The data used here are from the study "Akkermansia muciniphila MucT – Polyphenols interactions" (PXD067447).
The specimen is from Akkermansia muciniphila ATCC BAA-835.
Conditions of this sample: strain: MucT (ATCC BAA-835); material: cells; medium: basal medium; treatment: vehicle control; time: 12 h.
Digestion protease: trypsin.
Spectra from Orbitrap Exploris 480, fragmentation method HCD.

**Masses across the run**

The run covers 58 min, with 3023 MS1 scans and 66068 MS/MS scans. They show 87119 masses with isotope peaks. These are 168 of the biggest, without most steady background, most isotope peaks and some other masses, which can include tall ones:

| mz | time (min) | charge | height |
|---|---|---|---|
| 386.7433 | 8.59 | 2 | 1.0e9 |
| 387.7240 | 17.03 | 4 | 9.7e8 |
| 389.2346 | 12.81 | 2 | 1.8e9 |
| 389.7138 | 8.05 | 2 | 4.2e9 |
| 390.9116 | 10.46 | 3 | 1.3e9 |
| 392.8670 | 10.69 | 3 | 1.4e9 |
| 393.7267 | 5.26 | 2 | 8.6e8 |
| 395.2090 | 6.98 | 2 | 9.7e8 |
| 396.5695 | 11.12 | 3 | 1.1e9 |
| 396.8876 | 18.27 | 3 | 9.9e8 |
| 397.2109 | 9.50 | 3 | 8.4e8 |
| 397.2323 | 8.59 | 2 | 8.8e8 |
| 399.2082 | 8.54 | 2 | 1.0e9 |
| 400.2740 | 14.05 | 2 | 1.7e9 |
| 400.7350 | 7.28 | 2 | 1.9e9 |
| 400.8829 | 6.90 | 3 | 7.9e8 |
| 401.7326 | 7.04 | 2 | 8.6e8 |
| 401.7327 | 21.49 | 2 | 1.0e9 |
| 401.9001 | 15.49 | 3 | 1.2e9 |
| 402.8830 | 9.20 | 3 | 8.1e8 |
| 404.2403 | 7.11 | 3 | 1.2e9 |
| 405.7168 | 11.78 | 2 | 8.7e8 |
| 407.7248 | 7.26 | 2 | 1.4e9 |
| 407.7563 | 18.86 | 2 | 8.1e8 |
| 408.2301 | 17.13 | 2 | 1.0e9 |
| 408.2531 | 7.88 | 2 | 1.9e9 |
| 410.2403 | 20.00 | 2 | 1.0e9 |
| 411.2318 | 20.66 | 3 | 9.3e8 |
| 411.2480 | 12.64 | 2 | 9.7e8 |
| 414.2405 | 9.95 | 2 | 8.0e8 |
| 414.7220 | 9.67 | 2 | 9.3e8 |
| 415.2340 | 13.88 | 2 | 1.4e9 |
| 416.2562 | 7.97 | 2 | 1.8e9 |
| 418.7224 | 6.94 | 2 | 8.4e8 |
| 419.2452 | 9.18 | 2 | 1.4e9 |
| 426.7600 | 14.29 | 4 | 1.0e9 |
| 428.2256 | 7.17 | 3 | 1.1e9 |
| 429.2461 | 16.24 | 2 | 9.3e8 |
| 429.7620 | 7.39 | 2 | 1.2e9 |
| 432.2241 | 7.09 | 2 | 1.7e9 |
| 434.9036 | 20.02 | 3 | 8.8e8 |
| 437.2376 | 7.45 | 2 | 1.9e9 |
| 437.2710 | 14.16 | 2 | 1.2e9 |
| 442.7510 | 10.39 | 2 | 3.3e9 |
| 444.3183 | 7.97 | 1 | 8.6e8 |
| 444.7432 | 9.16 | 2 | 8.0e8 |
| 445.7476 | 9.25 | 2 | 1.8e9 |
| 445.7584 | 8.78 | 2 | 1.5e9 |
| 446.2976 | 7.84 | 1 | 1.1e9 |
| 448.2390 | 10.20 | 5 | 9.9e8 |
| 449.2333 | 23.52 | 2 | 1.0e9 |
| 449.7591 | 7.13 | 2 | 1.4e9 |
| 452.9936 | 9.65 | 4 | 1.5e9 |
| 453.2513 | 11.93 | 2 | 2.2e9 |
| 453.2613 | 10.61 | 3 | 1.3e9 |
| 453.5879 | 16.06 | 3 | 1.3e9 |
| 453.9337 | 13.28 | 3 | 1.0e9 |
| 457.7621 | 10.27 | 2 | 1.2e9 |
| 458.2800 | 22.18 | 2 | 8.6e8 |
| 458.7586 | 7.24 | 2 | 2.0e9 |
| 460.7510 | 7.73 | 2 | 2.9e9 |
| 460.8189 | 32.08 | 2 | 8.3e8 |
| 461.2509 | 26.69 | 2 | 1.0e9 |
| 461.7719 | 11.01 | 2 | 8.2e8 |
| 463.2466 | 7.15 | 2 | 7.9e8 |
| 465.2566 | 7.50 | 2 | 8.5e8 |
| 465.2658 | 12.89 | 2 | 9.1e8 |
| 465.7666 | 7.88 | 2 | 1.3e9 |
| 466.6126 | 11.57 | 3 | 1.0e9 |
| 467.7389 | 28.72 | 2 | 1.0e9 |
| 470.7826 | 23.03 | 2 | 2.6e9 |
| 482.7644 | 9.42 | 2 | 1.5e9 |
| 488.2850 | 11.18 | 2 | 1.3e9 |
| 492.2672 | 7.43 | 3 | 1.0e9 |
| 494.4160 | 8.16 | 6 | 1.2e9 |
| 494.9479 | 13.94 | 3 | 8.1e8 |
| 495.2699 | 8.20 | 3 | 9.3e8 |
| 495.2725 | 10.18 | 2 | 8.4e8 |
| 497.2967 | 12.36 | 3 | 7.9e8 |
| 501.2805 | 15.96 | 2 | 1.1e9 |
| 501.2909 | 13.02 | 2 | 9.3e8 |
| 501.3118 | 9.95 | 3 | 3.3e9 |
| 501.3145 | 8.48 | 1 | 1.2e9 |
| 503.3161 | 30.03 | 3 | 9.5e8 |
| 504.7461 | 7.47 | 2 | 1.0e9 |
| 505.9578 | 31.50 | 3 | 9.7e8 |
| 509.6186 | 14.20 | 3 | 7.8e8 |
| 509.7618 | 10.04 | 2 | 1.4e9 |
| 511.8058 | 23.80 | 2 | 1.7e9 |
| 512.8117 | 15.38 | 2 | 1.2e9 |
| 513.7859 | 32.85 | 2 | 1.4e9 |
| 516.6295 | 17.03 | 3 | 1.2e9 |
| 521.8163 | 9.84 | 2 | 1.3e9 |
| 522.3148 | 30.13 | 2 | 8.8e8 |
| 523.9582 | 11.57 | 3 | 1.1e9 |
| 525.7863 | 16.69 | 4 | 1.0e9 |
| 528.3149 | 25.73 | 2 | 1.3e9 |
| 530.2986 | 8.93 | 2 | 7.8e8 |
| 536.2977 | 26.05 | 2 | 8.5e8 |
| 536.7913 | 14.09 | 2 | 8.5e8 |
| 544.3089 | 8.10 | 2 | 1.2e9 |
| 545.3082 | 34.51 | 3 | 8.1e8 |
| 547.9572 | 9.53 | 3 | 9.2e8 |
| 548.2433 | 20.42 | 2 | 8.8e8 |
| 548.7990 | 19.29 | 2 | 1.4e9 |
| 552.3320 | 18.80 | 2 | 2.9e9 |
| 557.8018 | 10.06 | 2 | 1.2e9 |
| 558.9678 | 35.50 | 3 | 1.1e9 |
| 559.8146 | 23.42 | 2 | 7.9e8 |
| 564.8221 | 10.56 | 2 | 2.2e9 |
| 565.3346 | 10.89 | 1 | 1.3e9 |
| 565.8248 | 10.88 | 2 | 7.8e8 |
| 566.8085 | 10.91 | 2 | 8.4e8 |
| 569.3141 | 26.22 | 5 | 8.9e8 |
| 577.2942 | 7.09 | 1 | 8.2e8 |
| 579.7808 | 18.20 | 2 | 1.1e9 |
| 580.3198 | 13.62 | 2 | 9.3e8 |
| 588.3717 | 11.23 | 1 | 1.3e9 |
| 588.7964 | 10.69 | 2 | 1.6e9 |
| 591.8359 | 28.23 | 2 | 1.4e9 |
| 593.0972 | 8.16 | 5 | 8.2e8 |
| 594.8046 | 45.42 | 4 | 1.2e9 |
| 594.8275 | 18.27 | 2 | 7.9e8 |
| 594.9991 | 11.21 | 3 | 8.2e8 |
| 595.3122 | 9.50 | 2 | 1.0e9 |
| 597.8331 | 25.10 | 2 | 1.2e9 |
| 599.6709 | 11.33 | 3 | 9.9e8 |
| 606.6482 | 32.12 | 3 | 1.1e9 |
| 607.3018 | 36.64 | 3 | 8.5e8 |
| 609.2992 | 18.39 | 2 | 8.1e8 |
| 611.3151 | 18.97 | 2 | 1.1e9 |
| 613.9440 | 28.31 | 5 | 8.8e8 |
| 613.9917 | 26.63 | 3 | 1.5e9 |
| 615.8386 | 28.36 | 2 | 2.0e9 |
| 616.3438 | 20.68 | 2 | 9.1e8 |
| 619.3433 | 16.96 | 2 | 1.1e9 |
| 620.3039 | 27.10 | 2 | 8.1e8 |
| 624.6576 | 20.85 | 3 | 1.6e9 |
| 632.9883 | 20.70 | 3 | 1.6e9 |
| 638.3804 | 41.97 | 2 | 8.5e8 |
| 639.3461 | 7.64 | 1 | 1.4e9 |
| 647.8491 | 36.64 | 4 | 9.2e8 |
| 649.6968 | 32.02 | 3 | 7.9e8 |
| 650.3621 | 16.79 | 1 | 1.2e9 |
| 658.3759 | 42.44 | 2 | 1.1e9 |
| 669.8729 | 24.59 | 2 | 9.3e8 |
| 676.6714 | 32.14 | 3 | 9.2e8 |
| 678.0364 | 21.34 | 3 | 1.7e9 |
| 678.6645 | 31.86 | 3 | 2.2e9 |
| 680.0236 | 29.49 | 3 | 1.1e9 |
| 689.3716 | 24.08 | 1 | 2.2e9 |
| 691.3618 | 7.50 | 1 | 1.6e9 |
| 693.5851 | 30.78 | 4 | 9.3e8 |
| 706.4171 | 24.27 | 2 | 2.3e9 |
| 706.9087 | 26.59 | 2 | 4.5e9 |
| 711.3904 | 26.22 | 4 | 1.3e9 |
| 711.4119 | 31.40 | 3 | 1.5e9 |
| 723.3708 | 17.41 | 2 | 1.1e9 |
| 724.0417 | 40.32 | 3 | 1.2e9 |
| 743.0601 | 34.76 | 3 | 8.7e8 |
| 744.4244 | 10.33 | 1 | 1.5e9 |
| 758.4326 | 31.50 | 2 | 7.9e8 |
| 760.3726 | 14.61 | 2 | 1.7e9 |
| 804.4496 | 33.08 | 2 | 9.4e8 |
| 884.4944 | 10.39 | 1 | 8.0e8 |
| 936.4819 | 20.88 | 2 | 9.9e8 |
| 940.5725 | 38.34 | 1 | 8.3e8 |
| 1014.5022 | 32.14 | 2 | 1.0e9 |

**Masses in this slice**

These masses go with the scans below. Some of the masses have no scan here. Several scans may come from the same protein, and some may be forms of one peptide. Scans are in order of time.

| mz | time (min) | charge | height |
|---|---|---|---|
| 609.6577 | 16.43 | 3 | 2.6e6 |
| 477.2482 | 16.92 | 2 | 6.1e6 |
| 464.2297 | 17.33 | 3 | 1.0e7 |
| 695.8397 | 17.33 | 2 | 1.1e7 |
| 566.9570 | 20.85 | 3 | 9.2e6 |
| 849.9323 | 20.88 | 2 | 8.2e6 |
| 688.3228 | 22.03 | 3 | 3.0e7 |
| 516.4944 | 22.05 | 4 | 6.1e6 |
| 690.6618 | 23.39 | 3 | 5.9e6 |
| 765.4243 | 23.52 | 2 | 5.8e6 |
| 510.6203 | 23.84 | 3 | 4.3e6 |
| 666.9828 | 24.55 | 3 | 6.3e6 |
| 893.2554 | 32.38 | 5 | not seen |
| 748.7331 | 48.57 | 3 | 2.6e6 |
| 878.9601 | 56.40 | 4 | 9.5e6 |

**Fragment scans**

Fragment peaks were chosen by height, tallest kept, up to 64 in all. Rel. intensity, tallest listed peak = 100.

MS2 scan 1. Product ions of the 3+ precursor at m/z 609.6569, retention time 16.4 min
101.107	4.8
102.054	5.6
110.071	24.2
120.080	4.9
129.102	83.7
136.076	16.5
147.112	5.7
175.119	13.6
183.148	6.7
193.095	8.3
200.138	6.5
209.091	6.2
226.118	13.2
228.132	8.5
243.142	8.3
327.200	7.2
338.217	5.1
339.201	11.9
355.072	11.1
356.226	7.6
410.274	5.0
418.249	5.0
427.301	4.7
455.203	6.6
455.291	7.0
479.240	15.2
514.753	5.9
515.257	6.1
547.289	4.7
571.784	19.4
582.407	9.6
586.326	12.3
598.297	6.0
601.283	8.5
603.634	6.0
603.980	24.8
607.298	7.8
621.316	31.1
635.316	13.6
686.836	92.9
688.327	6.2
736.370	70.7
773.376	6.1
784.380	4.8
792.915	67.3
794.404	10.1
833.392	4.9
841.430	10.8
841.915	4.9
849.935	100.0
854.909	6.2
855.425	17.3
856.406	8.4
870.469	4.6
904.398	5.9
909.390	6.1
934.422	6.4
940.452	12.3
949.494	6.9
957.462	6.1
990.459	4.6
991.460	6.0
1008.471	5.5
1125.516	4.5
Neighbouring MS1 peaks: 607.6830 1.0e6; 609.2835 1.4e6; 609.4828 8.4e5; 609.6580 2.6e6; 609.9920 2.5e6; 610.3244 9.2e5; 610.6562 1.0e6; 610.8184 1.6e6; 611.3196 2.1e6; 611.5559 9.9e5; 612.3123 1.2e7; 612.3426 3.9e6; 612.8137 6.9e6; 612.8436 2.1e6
Rank 1: KNLVMVNAPSPEESRR [confident]
From: Glycosyl transferase family 51 (Amuc_1241, B2URI1)
Marked peaks:
| m/z | ion |
|---|---|
| 101.107 | a1 |
| 102.054 | immonium E |
| 175.119 | y1 |
| 200.138 | internal-NL-CO |
| 226.118 | b2-NH3 |
| 228.132 | internal-NL |
| 243.142 | b2 |
| 327.200 | internal-NLV |
| 338.217 | b3-H2O |
| 339.201 | b3-NH3 |
| 356.226 | b3 |
| 418.249 | y3 |
| 427.301 | a4 |
| 455.291 | b4 |
| 479.240 | y8++ |
| 514.753 | y9++ |
| 515.257 | y9++ iso1 |
| 547.289 | y4 |
| 571.784 | y10++ |
| 586.326 | b5 |
| 603.980 | prec-NH3+++ |
| 621.316 | y11++ |
| 686.836 | y12++ |
| 736.370 | y13++ |
| 773.376 | y6 |
| 784.380 | y14-NH3++ |
| 792.915 | y14++ |
| 841.430 | y15-NH3++ |
| 849.935 | y15++ |
| 870.469 | b8 |
| 940.452 | y8-NH3 |
| 957.462 | y8 |
| 1125.516 | y10-NH3 |

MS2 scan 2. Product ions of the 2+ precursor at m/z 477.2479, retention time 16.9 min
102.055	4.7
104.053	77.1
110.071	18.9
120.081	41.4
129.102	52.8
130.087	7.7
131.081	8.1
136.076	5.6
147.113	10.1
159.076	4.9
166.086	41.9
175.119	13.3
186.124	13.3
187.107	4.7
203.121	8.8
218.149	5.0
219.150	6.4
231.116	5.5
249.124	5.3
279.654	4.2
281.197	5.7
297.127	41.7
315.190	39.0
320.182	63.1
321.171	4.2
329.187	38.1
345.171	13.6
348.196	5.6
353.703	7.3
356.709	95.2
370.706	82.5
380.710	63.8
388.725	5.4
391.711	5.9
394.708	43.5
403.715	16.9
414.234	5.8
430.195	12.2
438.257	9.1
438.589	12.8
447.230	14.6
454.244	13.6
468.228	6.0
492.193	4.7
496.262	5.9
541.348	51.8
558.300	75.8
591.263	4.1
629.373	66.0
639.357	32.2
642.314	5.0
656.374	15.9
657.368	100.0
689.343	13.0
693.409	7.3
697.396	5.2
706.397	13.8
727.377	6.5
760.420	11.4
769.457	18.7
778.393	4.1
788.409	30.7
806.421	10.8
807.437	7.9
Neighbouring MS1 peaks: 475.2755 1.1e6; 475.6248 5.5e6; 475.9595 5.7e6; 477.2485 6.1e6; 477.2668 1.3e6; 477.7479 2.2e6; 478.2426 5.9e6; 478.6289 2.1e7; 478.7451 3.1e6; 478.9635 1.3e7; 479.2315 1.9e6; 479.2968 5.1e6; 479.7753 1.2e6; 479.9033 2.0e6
Rank 1: SARDKVMF [fairly confident]
From: Tetratricopeptide repeat protein (Amuc_1744, B2UMK6)
Marked peaks:
| m/z | ion |
|---|---|
| 104.053 | immonium M |
| 120.081 | immonium F |
| 131.081 | a2 |
| 159.076 | b2 |
| 166.086 | y1 |
| 203.121 | internal-VM-CO |
| 231.116 | internal-VM |
| 279.654 | b5++ |
| 297.127 | y2 |
| 320.182 | b6-H2O++ |
| 329.187 | b6++ |
| 394.708 | b7++ |
| 558.300 | b5 |
| 629.373 | a6 |
| 639.357 | b6-H2O |
| 657.368 | b6 |
| 778.393 | y6-NH3 |
| 788.409 | b7 |

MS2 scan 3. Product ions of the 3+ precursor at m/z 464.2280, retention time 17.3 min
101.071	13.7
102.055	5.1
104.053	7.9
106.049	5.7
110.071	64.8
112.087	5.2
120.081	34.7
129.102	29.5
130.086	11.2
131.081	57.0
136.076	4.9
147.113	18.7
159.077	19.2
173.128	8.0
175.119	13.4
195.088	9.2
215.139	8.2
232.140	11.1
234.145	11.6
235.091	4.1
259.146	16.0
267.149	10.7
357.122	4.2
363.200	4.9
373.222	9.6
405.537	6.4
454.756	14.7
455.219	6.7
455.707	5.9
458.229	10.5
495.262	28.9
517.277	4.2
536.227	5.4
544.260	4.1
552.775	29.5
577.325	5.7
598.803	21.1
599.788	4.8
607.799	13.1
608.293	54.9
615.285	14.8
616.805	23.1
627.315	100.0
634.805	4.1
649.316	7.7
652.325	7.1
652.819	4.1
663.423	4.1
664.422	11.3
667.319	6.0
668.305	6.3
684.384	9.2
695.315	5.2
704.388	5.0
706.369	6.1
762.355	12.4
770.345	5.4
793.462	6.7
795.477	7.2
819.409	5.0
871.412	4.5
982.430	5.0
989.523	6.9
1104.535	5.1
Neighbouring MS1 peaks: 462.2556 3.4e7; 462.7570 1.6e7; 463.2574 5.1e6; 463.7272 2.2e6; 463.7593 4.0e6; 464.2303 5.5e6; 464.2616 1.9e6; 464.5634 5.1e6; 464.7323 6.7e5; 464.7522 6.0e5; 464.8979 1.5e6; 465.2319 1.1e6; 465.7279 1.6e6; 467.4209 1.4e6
Rank 1: SAQDGLDRWQSK [confident]
From: Glycosyl transferase family 51 (Amuc_1241, B2URI1)
Marked peaks:
| m/z | ion |
|---|---|
| 101.071 | immonium Q |
| 112.087 | immonium R-NH3 |
| 129.102 | y1-H2O |
| 130.086 | y1-NH3 |
| 131.081 | a2 |
| 147.113 | y1 |
| 159.077 | b2 |
| 234.145 | y2 |
| 458.229 | prec-H2O+++ |
| 495.262 | y8++ |
| 544.260 | y9-NH3++ |
| 552.775 | y9++ |
| 607.799 | y10-H2O++ |
| 608.293 | y10-NH3++ |
| 616.805 | y10++ |
| 652.325 | y11++ |
| 704.388 | y5 |
| 819.409 | y6 |
| 989.523 | y8 |
| 1104.535 | y9 |

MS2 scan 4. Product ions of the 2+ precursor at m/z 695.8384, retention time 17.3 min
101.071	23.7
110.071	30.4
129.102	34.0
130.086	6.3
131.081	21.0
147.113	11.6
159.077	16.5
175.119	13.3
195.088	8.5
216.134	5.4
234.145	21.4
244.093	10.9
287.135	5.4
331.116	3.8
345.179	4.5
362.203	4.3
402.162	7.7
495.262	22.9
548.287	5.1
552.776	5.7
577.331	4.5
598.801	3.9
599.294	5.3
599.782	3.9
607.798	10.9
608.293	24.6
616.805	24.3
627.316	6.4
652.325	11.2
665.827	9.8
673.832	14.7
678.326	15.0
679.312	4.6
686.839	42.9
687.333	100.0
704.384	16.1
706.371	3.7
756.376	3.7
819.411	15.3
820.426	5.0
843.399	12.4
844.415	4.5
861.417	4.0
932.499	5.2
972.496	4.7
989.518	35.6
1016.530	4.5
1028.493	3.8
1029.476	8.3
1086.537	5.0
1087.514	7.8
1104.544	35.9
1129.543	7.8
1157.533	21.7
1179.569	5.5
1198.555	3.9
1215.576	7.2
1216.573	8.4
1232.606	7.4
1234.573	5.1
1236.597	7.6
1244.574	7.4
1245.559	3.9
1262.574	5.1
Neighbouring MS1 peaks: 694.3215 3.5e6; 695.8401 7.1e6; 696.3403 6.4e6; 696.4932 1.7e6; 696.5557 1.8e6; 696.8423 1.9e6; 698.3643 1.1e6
Same neutral mass as scan 3, in a different charge state and at about the same time. Shared peaks include that scan's y5, y6, y8, y8++, y9, y9++, y10++ and y11++.
Rank 1: SAQDGLDRWQSK [confident]
From: Glycosyl transferase family 51 (Amuc_1241, B2URI1)
Marked peaks:
| m/z | ion |
|---|---|
| 101.071 | immonium Q |
| 129.102 | y1-H2O |
| 130.086 | y1-NH3 |
| 131.081 | a2 |
| 147.113 | y1 |
| 159.077 | b2 |
| 216.134 | y2-H2O |
| 234.145 | y2 |
| 244.093 | internal-QD |
| 287.135 | b3 |
| 345.179 | y3-NH3 |
| 362.203 | y3 |
| 402.162 | b4 |
| 495.262 | y8++ |
| 548.287 | y4 |
| 552.776 | y9++ |
| 607.798 | y10-H2O++ |
| 608.293 | y10-NH3++ |
| 616.805 | y10++ |
| 652.325 | y11++ |
| 686.839 | prec-H2O++ |
| 687.333 | prec-NH3++ |
| 704.384 | y5 |
| 819.411 | y6 |
| 843.399 | b8 |
| 932.499 | y7 |
| 972.496 | y8-NH3 |
| 989.518 | y8 |
| 1029.476 | b9 |
| 1086.537 | y9-H2O |
| 1087.514 | y9-NH3 |
| 1104.544 | y9 |
| 1129.543 | a10 |
| 1157.533 | b10 |
| 1215.576 | y10-NH3 |
| 1216.573 | a11 |
| 1232.606 | y10 |
| 1244.574 | b11 |

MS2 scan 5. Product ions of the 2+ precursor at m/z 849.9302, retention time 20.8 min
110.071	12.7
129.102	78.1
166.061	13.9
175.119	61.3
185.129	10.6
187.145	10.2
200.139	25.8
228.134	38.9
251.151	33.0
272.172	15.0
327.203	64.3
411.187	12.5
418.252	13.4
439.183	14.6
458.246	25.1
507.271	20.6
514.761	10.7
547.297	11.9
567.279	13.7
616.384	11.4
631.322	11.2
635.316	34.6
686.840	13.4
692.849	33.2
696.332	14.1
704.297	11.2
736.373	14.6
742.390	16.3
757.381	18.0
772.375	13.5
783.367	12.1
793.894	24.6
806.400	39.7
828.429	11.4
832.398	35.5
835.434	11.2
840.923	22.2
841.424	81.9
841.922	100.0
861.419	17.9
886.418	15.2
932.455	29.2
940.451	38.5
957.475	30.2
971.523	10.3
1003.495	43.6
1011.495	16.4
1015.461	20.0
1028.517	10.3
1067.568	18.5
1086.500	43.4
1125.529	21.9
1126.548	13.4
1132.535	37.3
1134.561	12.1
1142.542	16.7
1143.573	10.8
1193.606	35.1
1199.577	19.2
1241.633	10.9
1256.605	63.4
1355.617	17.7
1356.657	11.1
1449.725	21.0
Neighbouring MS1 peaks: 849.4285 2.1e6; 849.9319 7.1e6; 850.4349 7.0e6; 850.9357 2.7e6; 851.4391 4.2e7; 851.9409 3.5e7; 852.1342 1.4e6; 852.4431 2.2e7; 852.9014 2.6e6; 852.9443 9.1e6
Relative to scan 1, this peptide measures about 128.10 Da lighter. Recurring here: scan 1's y1, y3, y4, y8, y9++, y12++ and y13++.
Rank 1: NLVMVNAPSPEESRR [fairly confident]
From: Glycosyl transferase family 51 (Amuc_1241, B2URI1)
Marked peaks:
| m/z | ion |
|---|---|
| 175.119 | y1 |
| 200.139 | a2 |
| 228.134 | b2 |
| 327.203 | b3 |
| 411.187 | internal-PSPE |
| 418.252 | y3 |
| 458.246 | b4 |
| 514.761 | y9++ |
| 547.297 | y4 |
| 686.840 | y12++ |
| 736.373 | y13++ |
| 742.390 | b7 |
| 840.923 | prec-H2O++ |
| 841.424 | prec-NH3++ |
| 841.922 | prec-NH3++ iso1 |
| 940.451 | y8-NH3 |
| 957.475 | y8 |
| 1011.495 | y9-NH3 |
| 1028.517 | y9 |
| 1125.529 | y10-NH3 |
| 1134.561 | b11-H2O |
| 1142.542 | y10 |
| 1241.633 | y11 |
| 1355.617 | y12-NH3 |

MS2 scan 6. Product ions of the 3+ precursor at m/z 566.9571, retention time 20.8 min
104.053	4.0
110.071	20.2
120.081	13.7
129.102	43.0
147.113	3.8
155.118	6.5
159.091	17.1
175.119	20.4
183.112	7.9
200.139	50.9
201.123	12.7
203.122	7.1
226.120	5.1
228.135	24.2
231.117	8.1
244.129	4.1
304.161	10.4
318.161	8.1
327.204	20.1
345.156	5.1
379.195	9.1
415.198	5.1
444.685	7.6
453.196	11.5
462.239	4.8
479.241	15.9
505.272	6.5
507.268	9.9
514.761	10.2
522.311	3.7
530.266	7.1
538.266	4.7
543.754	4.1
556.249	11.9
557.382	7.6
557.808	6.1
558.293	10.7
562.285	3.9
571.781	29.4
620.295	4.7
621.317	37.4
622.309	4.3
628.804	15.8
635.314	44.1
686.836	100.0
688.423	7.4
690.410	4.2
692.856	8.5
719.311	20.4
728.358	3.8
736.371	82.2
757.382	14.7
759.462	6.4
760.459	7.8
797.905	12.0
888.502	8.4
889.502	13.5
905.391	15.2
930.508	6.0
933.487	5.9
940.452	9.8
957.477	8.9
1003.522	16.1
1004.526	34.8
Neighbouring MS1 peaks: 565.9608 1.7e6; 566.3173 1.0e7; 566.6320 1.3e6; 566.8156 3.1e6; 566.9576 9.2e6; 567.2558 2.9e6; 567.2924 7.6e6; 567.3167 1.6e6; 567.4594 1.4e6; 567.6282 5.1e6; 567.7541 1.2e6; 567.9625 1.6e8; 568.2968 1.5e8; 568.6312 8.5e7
The same neutral mass as scan 5, at another charge and at about the same time. Recurring here: scan 5's b2, b3, y1, y8, y9++, y12++ and y13++.
Rank 1: NLVMVNAPSPEESRR [confident]
From: Glycosyl transferase family 51 (Amuc_1241, B2URI1)
Marked peaks:
| m/z | ion |
|---|---|
| 104.053 | immonium M |
| 175.119 | y1 |
| 200.139 | a2 |
| 203.122 | internal-VM-CO |
| 228.135 | b2 |
| 231.117 | internal-VM |
| 327.204 | b3 |
| 479.241 | y8++ |
| 514.761 | y9++ |
| 530.266 | y4-NH3 |
| 571.781 | y10++ |
| 621.317 | y11++ |
| 686.836 | y12++ |
| 736.371 | y13++ |
| 940.452 | y8-NH3 |
| 957.477 | y8 |
Likely co-fragmented peptide: KDEAMAVLVR, 2+, precursor 566.32. Ions: b2 244.129, y5 557.382, y6 688.423, y8 888.502, y9 1003.522

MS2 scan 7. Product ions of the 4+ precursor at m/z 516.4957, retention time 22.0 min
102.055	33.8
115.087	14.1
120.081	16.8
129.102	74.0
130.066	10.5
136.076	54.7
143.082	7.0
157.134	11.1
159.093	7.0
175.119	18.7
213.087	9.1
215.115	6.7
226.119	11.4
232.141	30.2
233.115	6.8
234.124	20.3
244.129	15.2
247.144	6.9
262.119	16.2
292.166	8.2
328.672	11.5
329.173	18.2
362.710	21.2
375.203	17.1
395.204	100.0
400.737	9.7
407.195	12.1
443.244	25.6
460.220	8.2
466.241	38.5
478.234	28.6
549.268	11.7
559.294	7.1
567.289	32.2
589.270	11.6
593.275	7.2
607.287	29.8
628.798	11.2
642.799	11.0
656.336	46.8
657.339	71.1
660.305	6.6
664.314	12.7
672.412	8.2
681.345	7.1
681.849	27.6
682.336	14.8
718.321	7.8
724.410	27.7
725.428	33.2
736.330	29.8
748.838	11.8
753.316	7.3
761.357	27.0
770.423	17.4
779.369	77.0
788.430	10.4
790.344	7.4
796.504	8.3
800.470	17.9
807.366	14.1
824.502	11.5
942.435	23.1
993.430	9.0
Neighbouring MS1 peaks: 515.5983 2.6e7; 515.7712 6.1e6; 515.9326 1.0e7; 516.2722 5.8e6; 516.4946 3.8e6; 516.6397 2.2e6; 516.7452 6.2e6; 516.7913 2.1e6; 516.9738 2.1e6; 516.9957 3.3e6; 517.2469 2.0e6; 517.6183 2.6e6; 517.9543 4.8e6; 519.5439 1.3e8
Rank 1: KYWEEAADKYPDTAYGR [confident]
From: Tetratricopeptide repeat protein (Amuc_1744, B2UMK6)
Marked peaks:
| m/z | ion |
|---|---|
| 102.055 | immonium E |
| 115.087 | internal-AA-CO |
| 136.076 | immonium Y |
| 143.082 | internal-AA |
| 159.093 | immonium W |
| 175.119 | y1 |
| 213.087 | internal-PD |
| 215.115 | y2-NH3 |
| 232.141 | y2 |
| 244.129 | internal-DK |
| 292.166 | b2 |
| 395.204 | y3 |
| 407.195 | internal-DKY |
| 466.241 | y4 |
| 567.289 | y5 |
| 593.275 | y10++ |
| 607.287 | b4 |
| 628.798 | y11++ |
| 642.799 | b10++ |
| 664.314 | y12++ |
| 718.321 | b5-H2O |
| 736.330 | b5 |
| 748.838 | b12++ |
| 761.357 | y7-H2O |
| 779.369 | y7 |
| 790.344 | b6-NH3 |
| 807.366 | b6 |
| 942.435 | y8 |
| 993.430 | b8 |

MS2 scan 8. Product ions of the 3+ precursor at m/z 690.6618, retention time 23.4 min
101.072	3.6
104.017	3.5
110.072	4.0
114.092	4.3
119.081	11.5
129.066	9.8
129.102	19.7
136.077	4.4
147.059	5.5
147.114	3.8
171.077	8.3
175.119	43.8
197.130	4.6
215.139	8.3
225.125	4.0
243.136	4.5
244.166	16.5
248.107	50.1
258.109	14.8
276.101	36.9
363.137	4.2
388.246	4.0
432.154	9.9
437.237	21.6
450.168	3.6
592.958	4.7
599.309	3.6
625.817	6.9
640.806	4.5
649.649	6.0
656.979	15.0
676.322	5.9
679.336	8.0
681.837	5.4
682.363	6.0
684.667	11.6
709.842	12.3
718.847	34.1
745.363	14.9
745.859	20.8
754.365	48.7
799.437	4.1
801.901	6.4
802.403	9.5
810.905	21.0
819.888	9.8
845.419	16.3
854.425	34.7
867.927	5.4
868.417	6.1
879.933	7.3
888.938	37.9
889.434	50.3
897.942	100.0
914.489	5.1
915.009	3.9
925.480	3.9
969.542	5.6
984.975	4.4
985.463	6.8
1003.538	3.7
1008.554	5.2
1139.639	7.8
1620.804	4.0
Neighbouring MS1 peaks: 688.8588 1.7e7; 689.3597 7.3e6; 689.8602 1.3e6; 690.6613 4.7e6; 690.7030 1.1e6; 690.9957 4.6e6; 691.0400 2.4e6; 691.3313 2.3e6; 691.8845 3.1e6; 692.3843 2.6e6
Rank 1: TC(pam)SSLAGEVYDRAEEGRR [leaning]
From: Glycosyl transferase family 51 (Amuc_1241, B2URI1), if the peptide is right
Marked peaks:
| m/z | ion |
|---|---|
| 101.072 | internal-AG-CO |
| 129.066 | internal-AG |
| 136.077 | immonium Y |
| 175.119 | y1 |
| 248.107 | a2 |
| 258.109 | internal-AGE |
| 276.101 | b2 |
| 363.137 | b3 |
| 388.246 | y3 |
| 432.154 | b4-H2O |
| 437.237 | y7++ |
| 450.168 | b4 |
| 625.817 | y10++ |
| 656.979 | y17+++ |
| 709.842 | y12-H2O++ |
| 718.847 | y12++ |
| 745.363 | y13-H2O++ |
| 745.859 | y13-NH3++ |
| 754.365 | y13++ |
| 801.901 | y14-H2O++ |
| 802.403 | y14-NH3++ |
| 810.905 | y14++ |
| 845.419 | y15-H2O++ |
| 854.425 | y15++ |
| 888.938 | y16-H2O++ |
| 889.434 | y16-NH3++ |
| 897.942 | y16++ |
| 1620.804 | y14 |

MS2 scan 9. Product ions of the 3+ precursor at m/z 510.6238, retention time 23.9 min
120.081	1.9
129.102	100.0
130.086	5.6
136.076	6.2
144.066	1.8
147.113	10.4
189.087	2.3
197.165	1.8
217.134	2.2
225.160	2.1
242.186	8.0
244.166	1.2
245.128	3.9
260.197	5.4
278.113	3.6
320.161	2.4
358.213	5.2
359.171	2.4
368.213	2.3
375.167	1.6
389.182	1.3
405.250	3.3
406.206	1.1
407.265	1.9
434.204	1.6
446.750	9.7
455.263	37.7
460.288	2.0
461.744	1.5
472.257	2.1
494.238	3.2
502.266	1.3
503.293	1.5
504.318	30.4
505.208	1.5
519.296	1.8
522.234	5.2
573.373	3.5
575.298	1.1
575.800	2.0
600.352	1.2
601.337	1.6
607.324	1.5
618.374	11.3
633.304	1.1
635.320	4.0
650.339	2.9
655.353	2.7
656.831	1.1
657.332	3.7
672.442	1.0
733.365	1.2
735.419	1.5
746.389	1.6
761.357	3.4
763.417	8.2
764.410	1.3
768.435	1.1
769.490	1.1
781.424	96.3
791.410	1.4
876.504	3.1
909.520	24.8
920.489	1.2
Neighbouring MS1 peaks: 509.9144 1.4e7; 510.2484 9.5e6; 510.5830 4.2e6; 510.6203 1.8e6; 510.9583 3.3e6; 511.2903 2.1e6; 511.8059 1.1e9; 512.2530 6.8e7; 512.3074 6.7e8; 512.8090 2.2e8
Rank 1: EARPGSYPVLVVSR [leaning] / LSKQERQDTLALK [doubtful]
More than one sequence is compatible with the scan.
From: Glycosyl transferase family 51 (Amuc_1241, B2URI1), if the peptide is right
Marked peaks, assuming the first:
| m/z | ion |
|---|---|
| 136.076 | immonium Y |
| 460.288 | y4 |
| 494.238 | b5-NH3 |
| 573.373 | y5 |
| 672.442 | y6 |
| 733.365 | a7 |
| 761.357 | b7 |
| 769.490 | y7 |

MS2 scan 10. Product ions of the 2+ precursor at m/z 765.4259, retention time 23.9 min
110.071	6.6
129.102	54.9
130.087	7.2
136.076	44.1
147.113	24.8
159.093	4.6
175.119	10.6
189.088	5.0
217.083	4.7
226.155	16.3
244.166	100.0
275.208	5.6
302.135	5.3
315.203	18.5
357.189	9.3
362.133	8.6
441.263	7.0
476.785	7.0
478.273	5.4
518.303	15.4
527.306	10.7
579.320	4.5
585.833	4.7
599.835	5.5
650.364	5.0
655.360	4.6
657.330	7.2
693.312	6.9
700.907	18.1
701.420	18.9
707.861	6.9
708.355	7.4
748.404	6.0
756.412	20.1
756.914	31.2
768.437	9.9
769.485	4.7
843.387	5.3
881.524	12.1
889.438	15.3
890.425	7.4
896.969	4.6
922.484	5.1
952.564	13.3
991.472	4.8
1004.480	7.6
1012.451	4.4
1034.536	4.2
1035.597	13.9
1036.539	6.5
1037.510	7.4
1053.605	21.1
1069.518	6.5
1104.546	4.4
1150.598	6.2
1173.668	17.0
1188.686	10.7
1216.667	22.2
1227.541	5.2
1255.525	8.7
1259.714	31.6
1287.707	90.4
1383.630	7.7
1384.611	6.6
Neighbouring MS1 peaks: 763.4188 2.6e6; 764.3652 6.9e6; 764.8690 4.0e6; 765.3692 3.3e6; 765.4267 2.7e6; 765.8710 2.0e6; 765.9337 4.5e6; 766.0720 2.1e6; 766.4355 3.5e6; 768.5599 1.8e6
Rank 1: EARPGSYPVLVVSR [fairly confident]
From: Glycosyl transferase family 51 (Amuc_1241, B2URI1)
Marked peaks:
| m/z | ion |
|---|---|
| 136.076 | immonium Y |
| 175.119 | y1 |
| 357.189 | b3 |
| 700.907 | y13++ |
| 756.412 | prec-H2O++ |
| 756.914 | prec-NH3++ |
| 769.485 | y7 |
| 1173.668 | y11 |

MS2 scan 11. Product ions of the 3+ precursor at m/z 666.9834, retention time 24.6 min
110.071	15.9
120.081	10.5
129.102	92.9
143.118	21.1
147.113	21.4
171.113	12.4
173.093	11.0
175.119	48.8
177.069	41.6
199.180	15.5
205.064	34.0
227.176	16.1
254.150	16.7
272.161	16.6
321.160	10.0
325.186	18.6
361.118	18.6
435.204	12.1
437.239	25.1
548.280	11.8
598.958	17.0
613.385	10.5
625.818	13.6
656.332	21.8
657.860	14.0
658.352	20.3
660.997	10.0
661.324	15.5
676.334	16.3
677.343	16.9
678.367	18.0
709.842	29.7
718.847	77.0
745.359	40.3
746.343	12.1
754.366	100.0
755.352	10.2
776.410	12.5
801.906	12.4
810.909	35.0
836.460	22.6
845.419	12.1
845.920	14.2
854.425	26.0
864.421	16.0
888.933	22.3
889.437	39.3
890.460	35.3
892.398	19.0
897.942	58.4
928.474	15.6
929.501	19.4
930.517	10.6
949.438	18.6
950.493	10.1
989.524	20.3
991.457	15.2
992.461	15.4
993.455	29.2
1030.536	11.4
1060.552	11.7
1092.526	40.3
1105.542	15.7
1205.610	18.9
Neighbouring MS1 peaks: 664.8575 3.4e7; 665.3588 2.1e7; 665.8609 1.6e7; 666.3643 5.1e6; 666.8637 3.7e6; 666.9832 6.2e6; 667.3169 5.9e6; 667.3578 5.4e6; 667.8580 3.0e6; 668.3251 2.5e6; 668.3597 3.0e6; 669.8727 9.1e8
Rank 1: TCSSLAGEVYDRAEEGRR [confident]
From: Glycosyl transferase family 51 (Amuc_1241, B2URI1)
Marked peaks:
| m/z | ion |
|---|---|
| 175.119 | y1 |
| 177.069 | a2 |
| 205.064 | b2 |
| 254.150 | internal-SLA-H2O |
| 272.161 | internal-SLA |
| 361.118 | b4-H2O |
| 437.239 | y7++ |
| 625.818 | y10++ |
| 709.842 | y12-H2O++ |
| 718.847 | y12++ |
| 745.359 | y13-H2O++ |
| 754.366 | y13++ |
| 801.906 | y14-H2O++ |
| 810.909 | y14++ |
| 845.419 | y15-H2O++ |
| 845.920 | y15-H2O++ iso1 |
| 854.425 | y15++ |
| 888.933 | y16-H2O++ |
| 889.437 | y16-H2O++ iso1 |
| 897.942 | y16++ |
| 949.438 | y17++ |

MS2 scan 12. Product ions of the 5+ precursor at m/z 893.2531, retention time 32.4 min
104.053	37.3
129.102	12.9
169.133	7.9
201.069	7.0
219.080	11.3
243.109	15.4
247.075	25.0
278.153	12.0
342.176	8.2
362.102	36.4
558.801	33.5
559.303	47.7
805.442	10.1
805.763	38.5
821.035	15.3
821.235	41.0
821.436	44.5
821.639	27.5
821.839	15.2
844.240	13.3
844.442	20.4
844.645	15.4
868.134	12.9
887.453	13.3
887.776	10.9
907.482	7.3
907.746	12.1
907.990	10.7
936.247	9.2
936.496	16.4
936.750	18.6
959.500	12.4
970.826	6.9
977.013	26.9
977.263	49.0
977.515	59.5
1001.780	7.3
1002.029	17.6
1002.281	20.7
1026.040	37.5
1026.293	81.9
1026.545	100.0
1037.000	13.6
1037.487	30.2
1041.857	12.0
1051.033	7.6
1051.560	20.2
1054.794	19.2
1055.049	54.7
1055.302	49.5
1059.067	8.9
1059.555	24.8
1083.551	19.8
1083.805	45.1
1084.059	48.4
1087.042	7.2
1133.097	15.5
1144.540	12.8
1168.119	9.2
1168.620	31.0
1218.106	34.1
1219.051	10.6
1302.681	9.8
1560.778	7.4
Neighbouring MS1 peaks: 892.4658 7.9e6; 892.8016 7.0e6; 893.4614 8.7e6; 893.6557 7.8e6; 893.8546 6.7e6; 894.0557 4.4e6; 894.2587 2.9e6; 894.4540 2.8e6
Rank 1: no confident match

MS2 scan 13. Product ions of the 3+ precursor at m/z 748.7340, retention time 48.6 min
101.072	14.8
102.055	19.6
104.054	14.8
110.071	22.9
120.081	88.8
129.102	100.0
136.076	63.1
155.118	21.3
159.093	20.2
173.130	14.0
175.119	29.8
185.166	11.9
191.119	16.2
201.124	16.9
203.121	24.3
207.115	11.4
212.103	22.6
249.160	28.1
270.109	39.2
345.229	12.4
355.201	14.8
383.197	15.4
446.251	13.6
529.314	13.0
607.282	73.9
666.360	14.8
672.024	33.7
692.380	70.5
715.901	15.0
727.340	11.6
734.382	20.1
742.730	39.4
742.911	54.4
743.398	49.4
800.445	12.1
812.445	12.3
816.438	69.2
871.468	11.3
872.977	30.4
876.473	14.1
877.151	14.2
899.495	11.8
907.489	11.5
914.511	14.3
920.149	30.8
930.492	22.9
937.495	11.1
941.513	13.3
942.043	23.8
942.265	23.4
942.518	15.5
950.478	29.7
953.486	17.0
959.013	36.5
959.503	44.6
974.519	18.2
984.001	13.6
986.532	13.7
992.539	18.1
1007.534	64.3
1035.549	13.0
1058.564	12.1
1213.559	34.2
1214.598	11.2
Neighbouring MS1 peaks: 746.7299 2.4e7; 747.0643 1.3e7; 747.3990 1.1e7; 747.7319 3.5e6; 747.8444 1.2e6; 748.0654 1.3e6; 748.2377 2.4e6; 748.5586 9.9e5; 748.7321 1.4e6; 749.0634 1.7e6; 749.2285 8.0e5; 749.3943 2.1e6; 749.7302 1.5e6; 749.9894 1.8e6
Rank 1: VMPGDLFTPIVNLCAVDQRR [fairly confident]
From: Glycosyl transferase family 51 (Amuc_1241, B2URI1)
Marked peaks:
| m/z | ion |
|---|---|
| 101.072 | immonium Q |
| 104.054 | immonium M |
| 120.081 | immonium F |
| 175.119 | y1 |
| 203.121 | a2 |
| 270.109 | internal-PGD |
| 672.024 | y18+++ |
| 692.380 | y12++ |
| 734.382 | y13-NH3++ |
| 742.730 | prec-H2O+++ |
| 742.911 | y13++ |
| 816.438 | y14++ |
| 872.977 | y15++ |
| 930.492 | y16++ |
| 950.478 | y17-NH3++ |
| 959.013 | y17++ |
| 1007.534 | y18++ |
| 1035.549 | b19++ |

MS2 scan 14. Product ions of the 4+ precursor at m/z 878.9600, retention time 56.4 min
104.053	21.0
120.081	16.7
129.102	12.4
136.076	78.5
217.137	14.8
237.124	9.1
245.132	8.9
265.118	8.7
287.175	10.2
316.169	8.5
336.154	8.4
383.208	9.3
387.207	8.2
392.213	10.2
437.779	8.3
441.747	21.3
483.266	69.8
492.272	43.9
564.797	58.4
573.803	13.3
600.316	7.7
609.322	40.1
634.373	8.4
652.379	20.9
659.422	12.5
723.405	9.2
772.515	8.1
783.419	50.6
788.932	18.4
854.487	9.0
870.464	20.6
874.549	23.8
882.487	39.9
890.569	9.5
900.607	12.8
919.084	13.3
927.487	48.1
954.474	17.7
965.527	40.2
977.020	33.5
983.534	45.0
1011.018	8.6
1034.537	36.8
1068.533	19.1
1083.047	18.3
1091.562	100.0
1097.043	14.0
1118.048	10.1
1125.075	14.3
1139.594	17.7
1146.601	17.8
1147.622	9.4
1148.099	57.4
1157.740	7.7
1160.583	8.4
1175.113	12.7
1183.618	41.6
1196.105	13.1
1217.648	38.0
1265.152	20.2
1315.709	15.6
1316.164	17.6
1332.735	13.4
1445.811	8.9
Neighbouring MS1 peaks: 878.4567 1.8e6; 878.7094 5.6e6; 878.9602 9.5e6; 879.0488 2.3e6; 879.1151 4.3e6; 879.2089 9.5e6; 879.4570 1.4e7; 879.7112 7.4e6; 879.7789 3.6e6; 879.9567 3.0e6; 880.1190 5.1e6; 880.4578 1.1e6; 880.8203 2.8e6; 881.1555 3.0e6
Rank 1: unidentified
Part of the spectrum fits: RPLSPTMVTYALNDVNYMLDMADKLTAALRK, 4+, precursor 878.71. Ions: b6 652.379, y6 659.422, b7 783.419, b8 882.487, b9 983.534, b10 1146.601, y12 1332.735, y13 1445.811

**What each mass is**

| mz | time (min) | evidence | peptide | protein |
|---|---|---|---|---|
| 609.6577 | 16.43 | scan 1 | KNLVMVNAPSPEESRR | Glycosyl transferase family 51 (B2URI1) |
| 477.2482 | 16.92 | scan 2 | SARDKVMF | Tetratricopeptide repeat protein (B2UMK6) |
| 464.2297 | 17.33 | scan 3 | SAQDGLDRWQSK | Glycosyl transferase family 51 (B2URI1) |
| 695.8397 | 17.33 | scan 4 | SAQDGLDRWQSK | Glycosyl transferase family 51 (B2URI1) |
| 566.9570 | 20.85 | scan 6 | NLVMVNAPSPEESRR | Glycosyl transferase family 51 (B2URI1) |
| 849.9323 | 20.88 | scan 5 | NLVMVNAPSPEESRR | Glycosyl transferase family 51 (B2URI1) |
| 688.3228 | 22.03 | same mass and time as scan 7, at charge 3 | KYWEEAADKYPDTAYGR | Tetratricopeptide repeat protein (B2UMK6) |
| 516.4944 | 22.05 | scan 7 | KYWEEAADKYPDTAYGR | Tetratricopeptide repeat protein (B2UMK6) |
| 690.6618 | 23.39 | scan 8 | TC(pam)SSLAGEVYDRAEEGRR (uncertain) | Glycosyl transferase family 51 (B2URI1), if the peptide is right |
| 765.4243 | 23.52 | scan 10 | EARPGSYPVLVVSR | Glycosyl transferase family 51 (B2URI1) |
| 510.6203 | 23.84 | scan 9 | EARPGSYPVLVVSR (uncertain) | Glycosyl transferase family 51 (B2URI1), if the peptide is right |
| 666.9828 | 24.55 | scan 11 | TCSSLAGEVYDRAEEGRR | Glycosyl transferase family 51 (B2URI1) |
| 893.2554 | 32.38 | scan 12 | no label | - |
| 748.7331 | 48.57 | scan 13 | VMPGDLFTPIVNLCAVDQRR | Glycosyl transferase family 51 (B2URI1) |
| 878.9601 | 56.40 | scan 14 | no label | - |

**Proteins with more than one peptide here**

- Scans 1, 3, 4, 5, 6, 10, 11 and 13: 6 peptides of Glycosyl transferase family 51 (Amuc_1241, B2URI1). These scans cover residues 266-279, 364-395, 472-487 and 562-579 of its 597 residues. Scans 8 and 9 may belong here too.
- Scans 2 and 7: 2 peptides of Tetratricopeptide repeat protein (Amuc_1744, B2UMK6). These scans cover residues 174-198 of its 198 residues.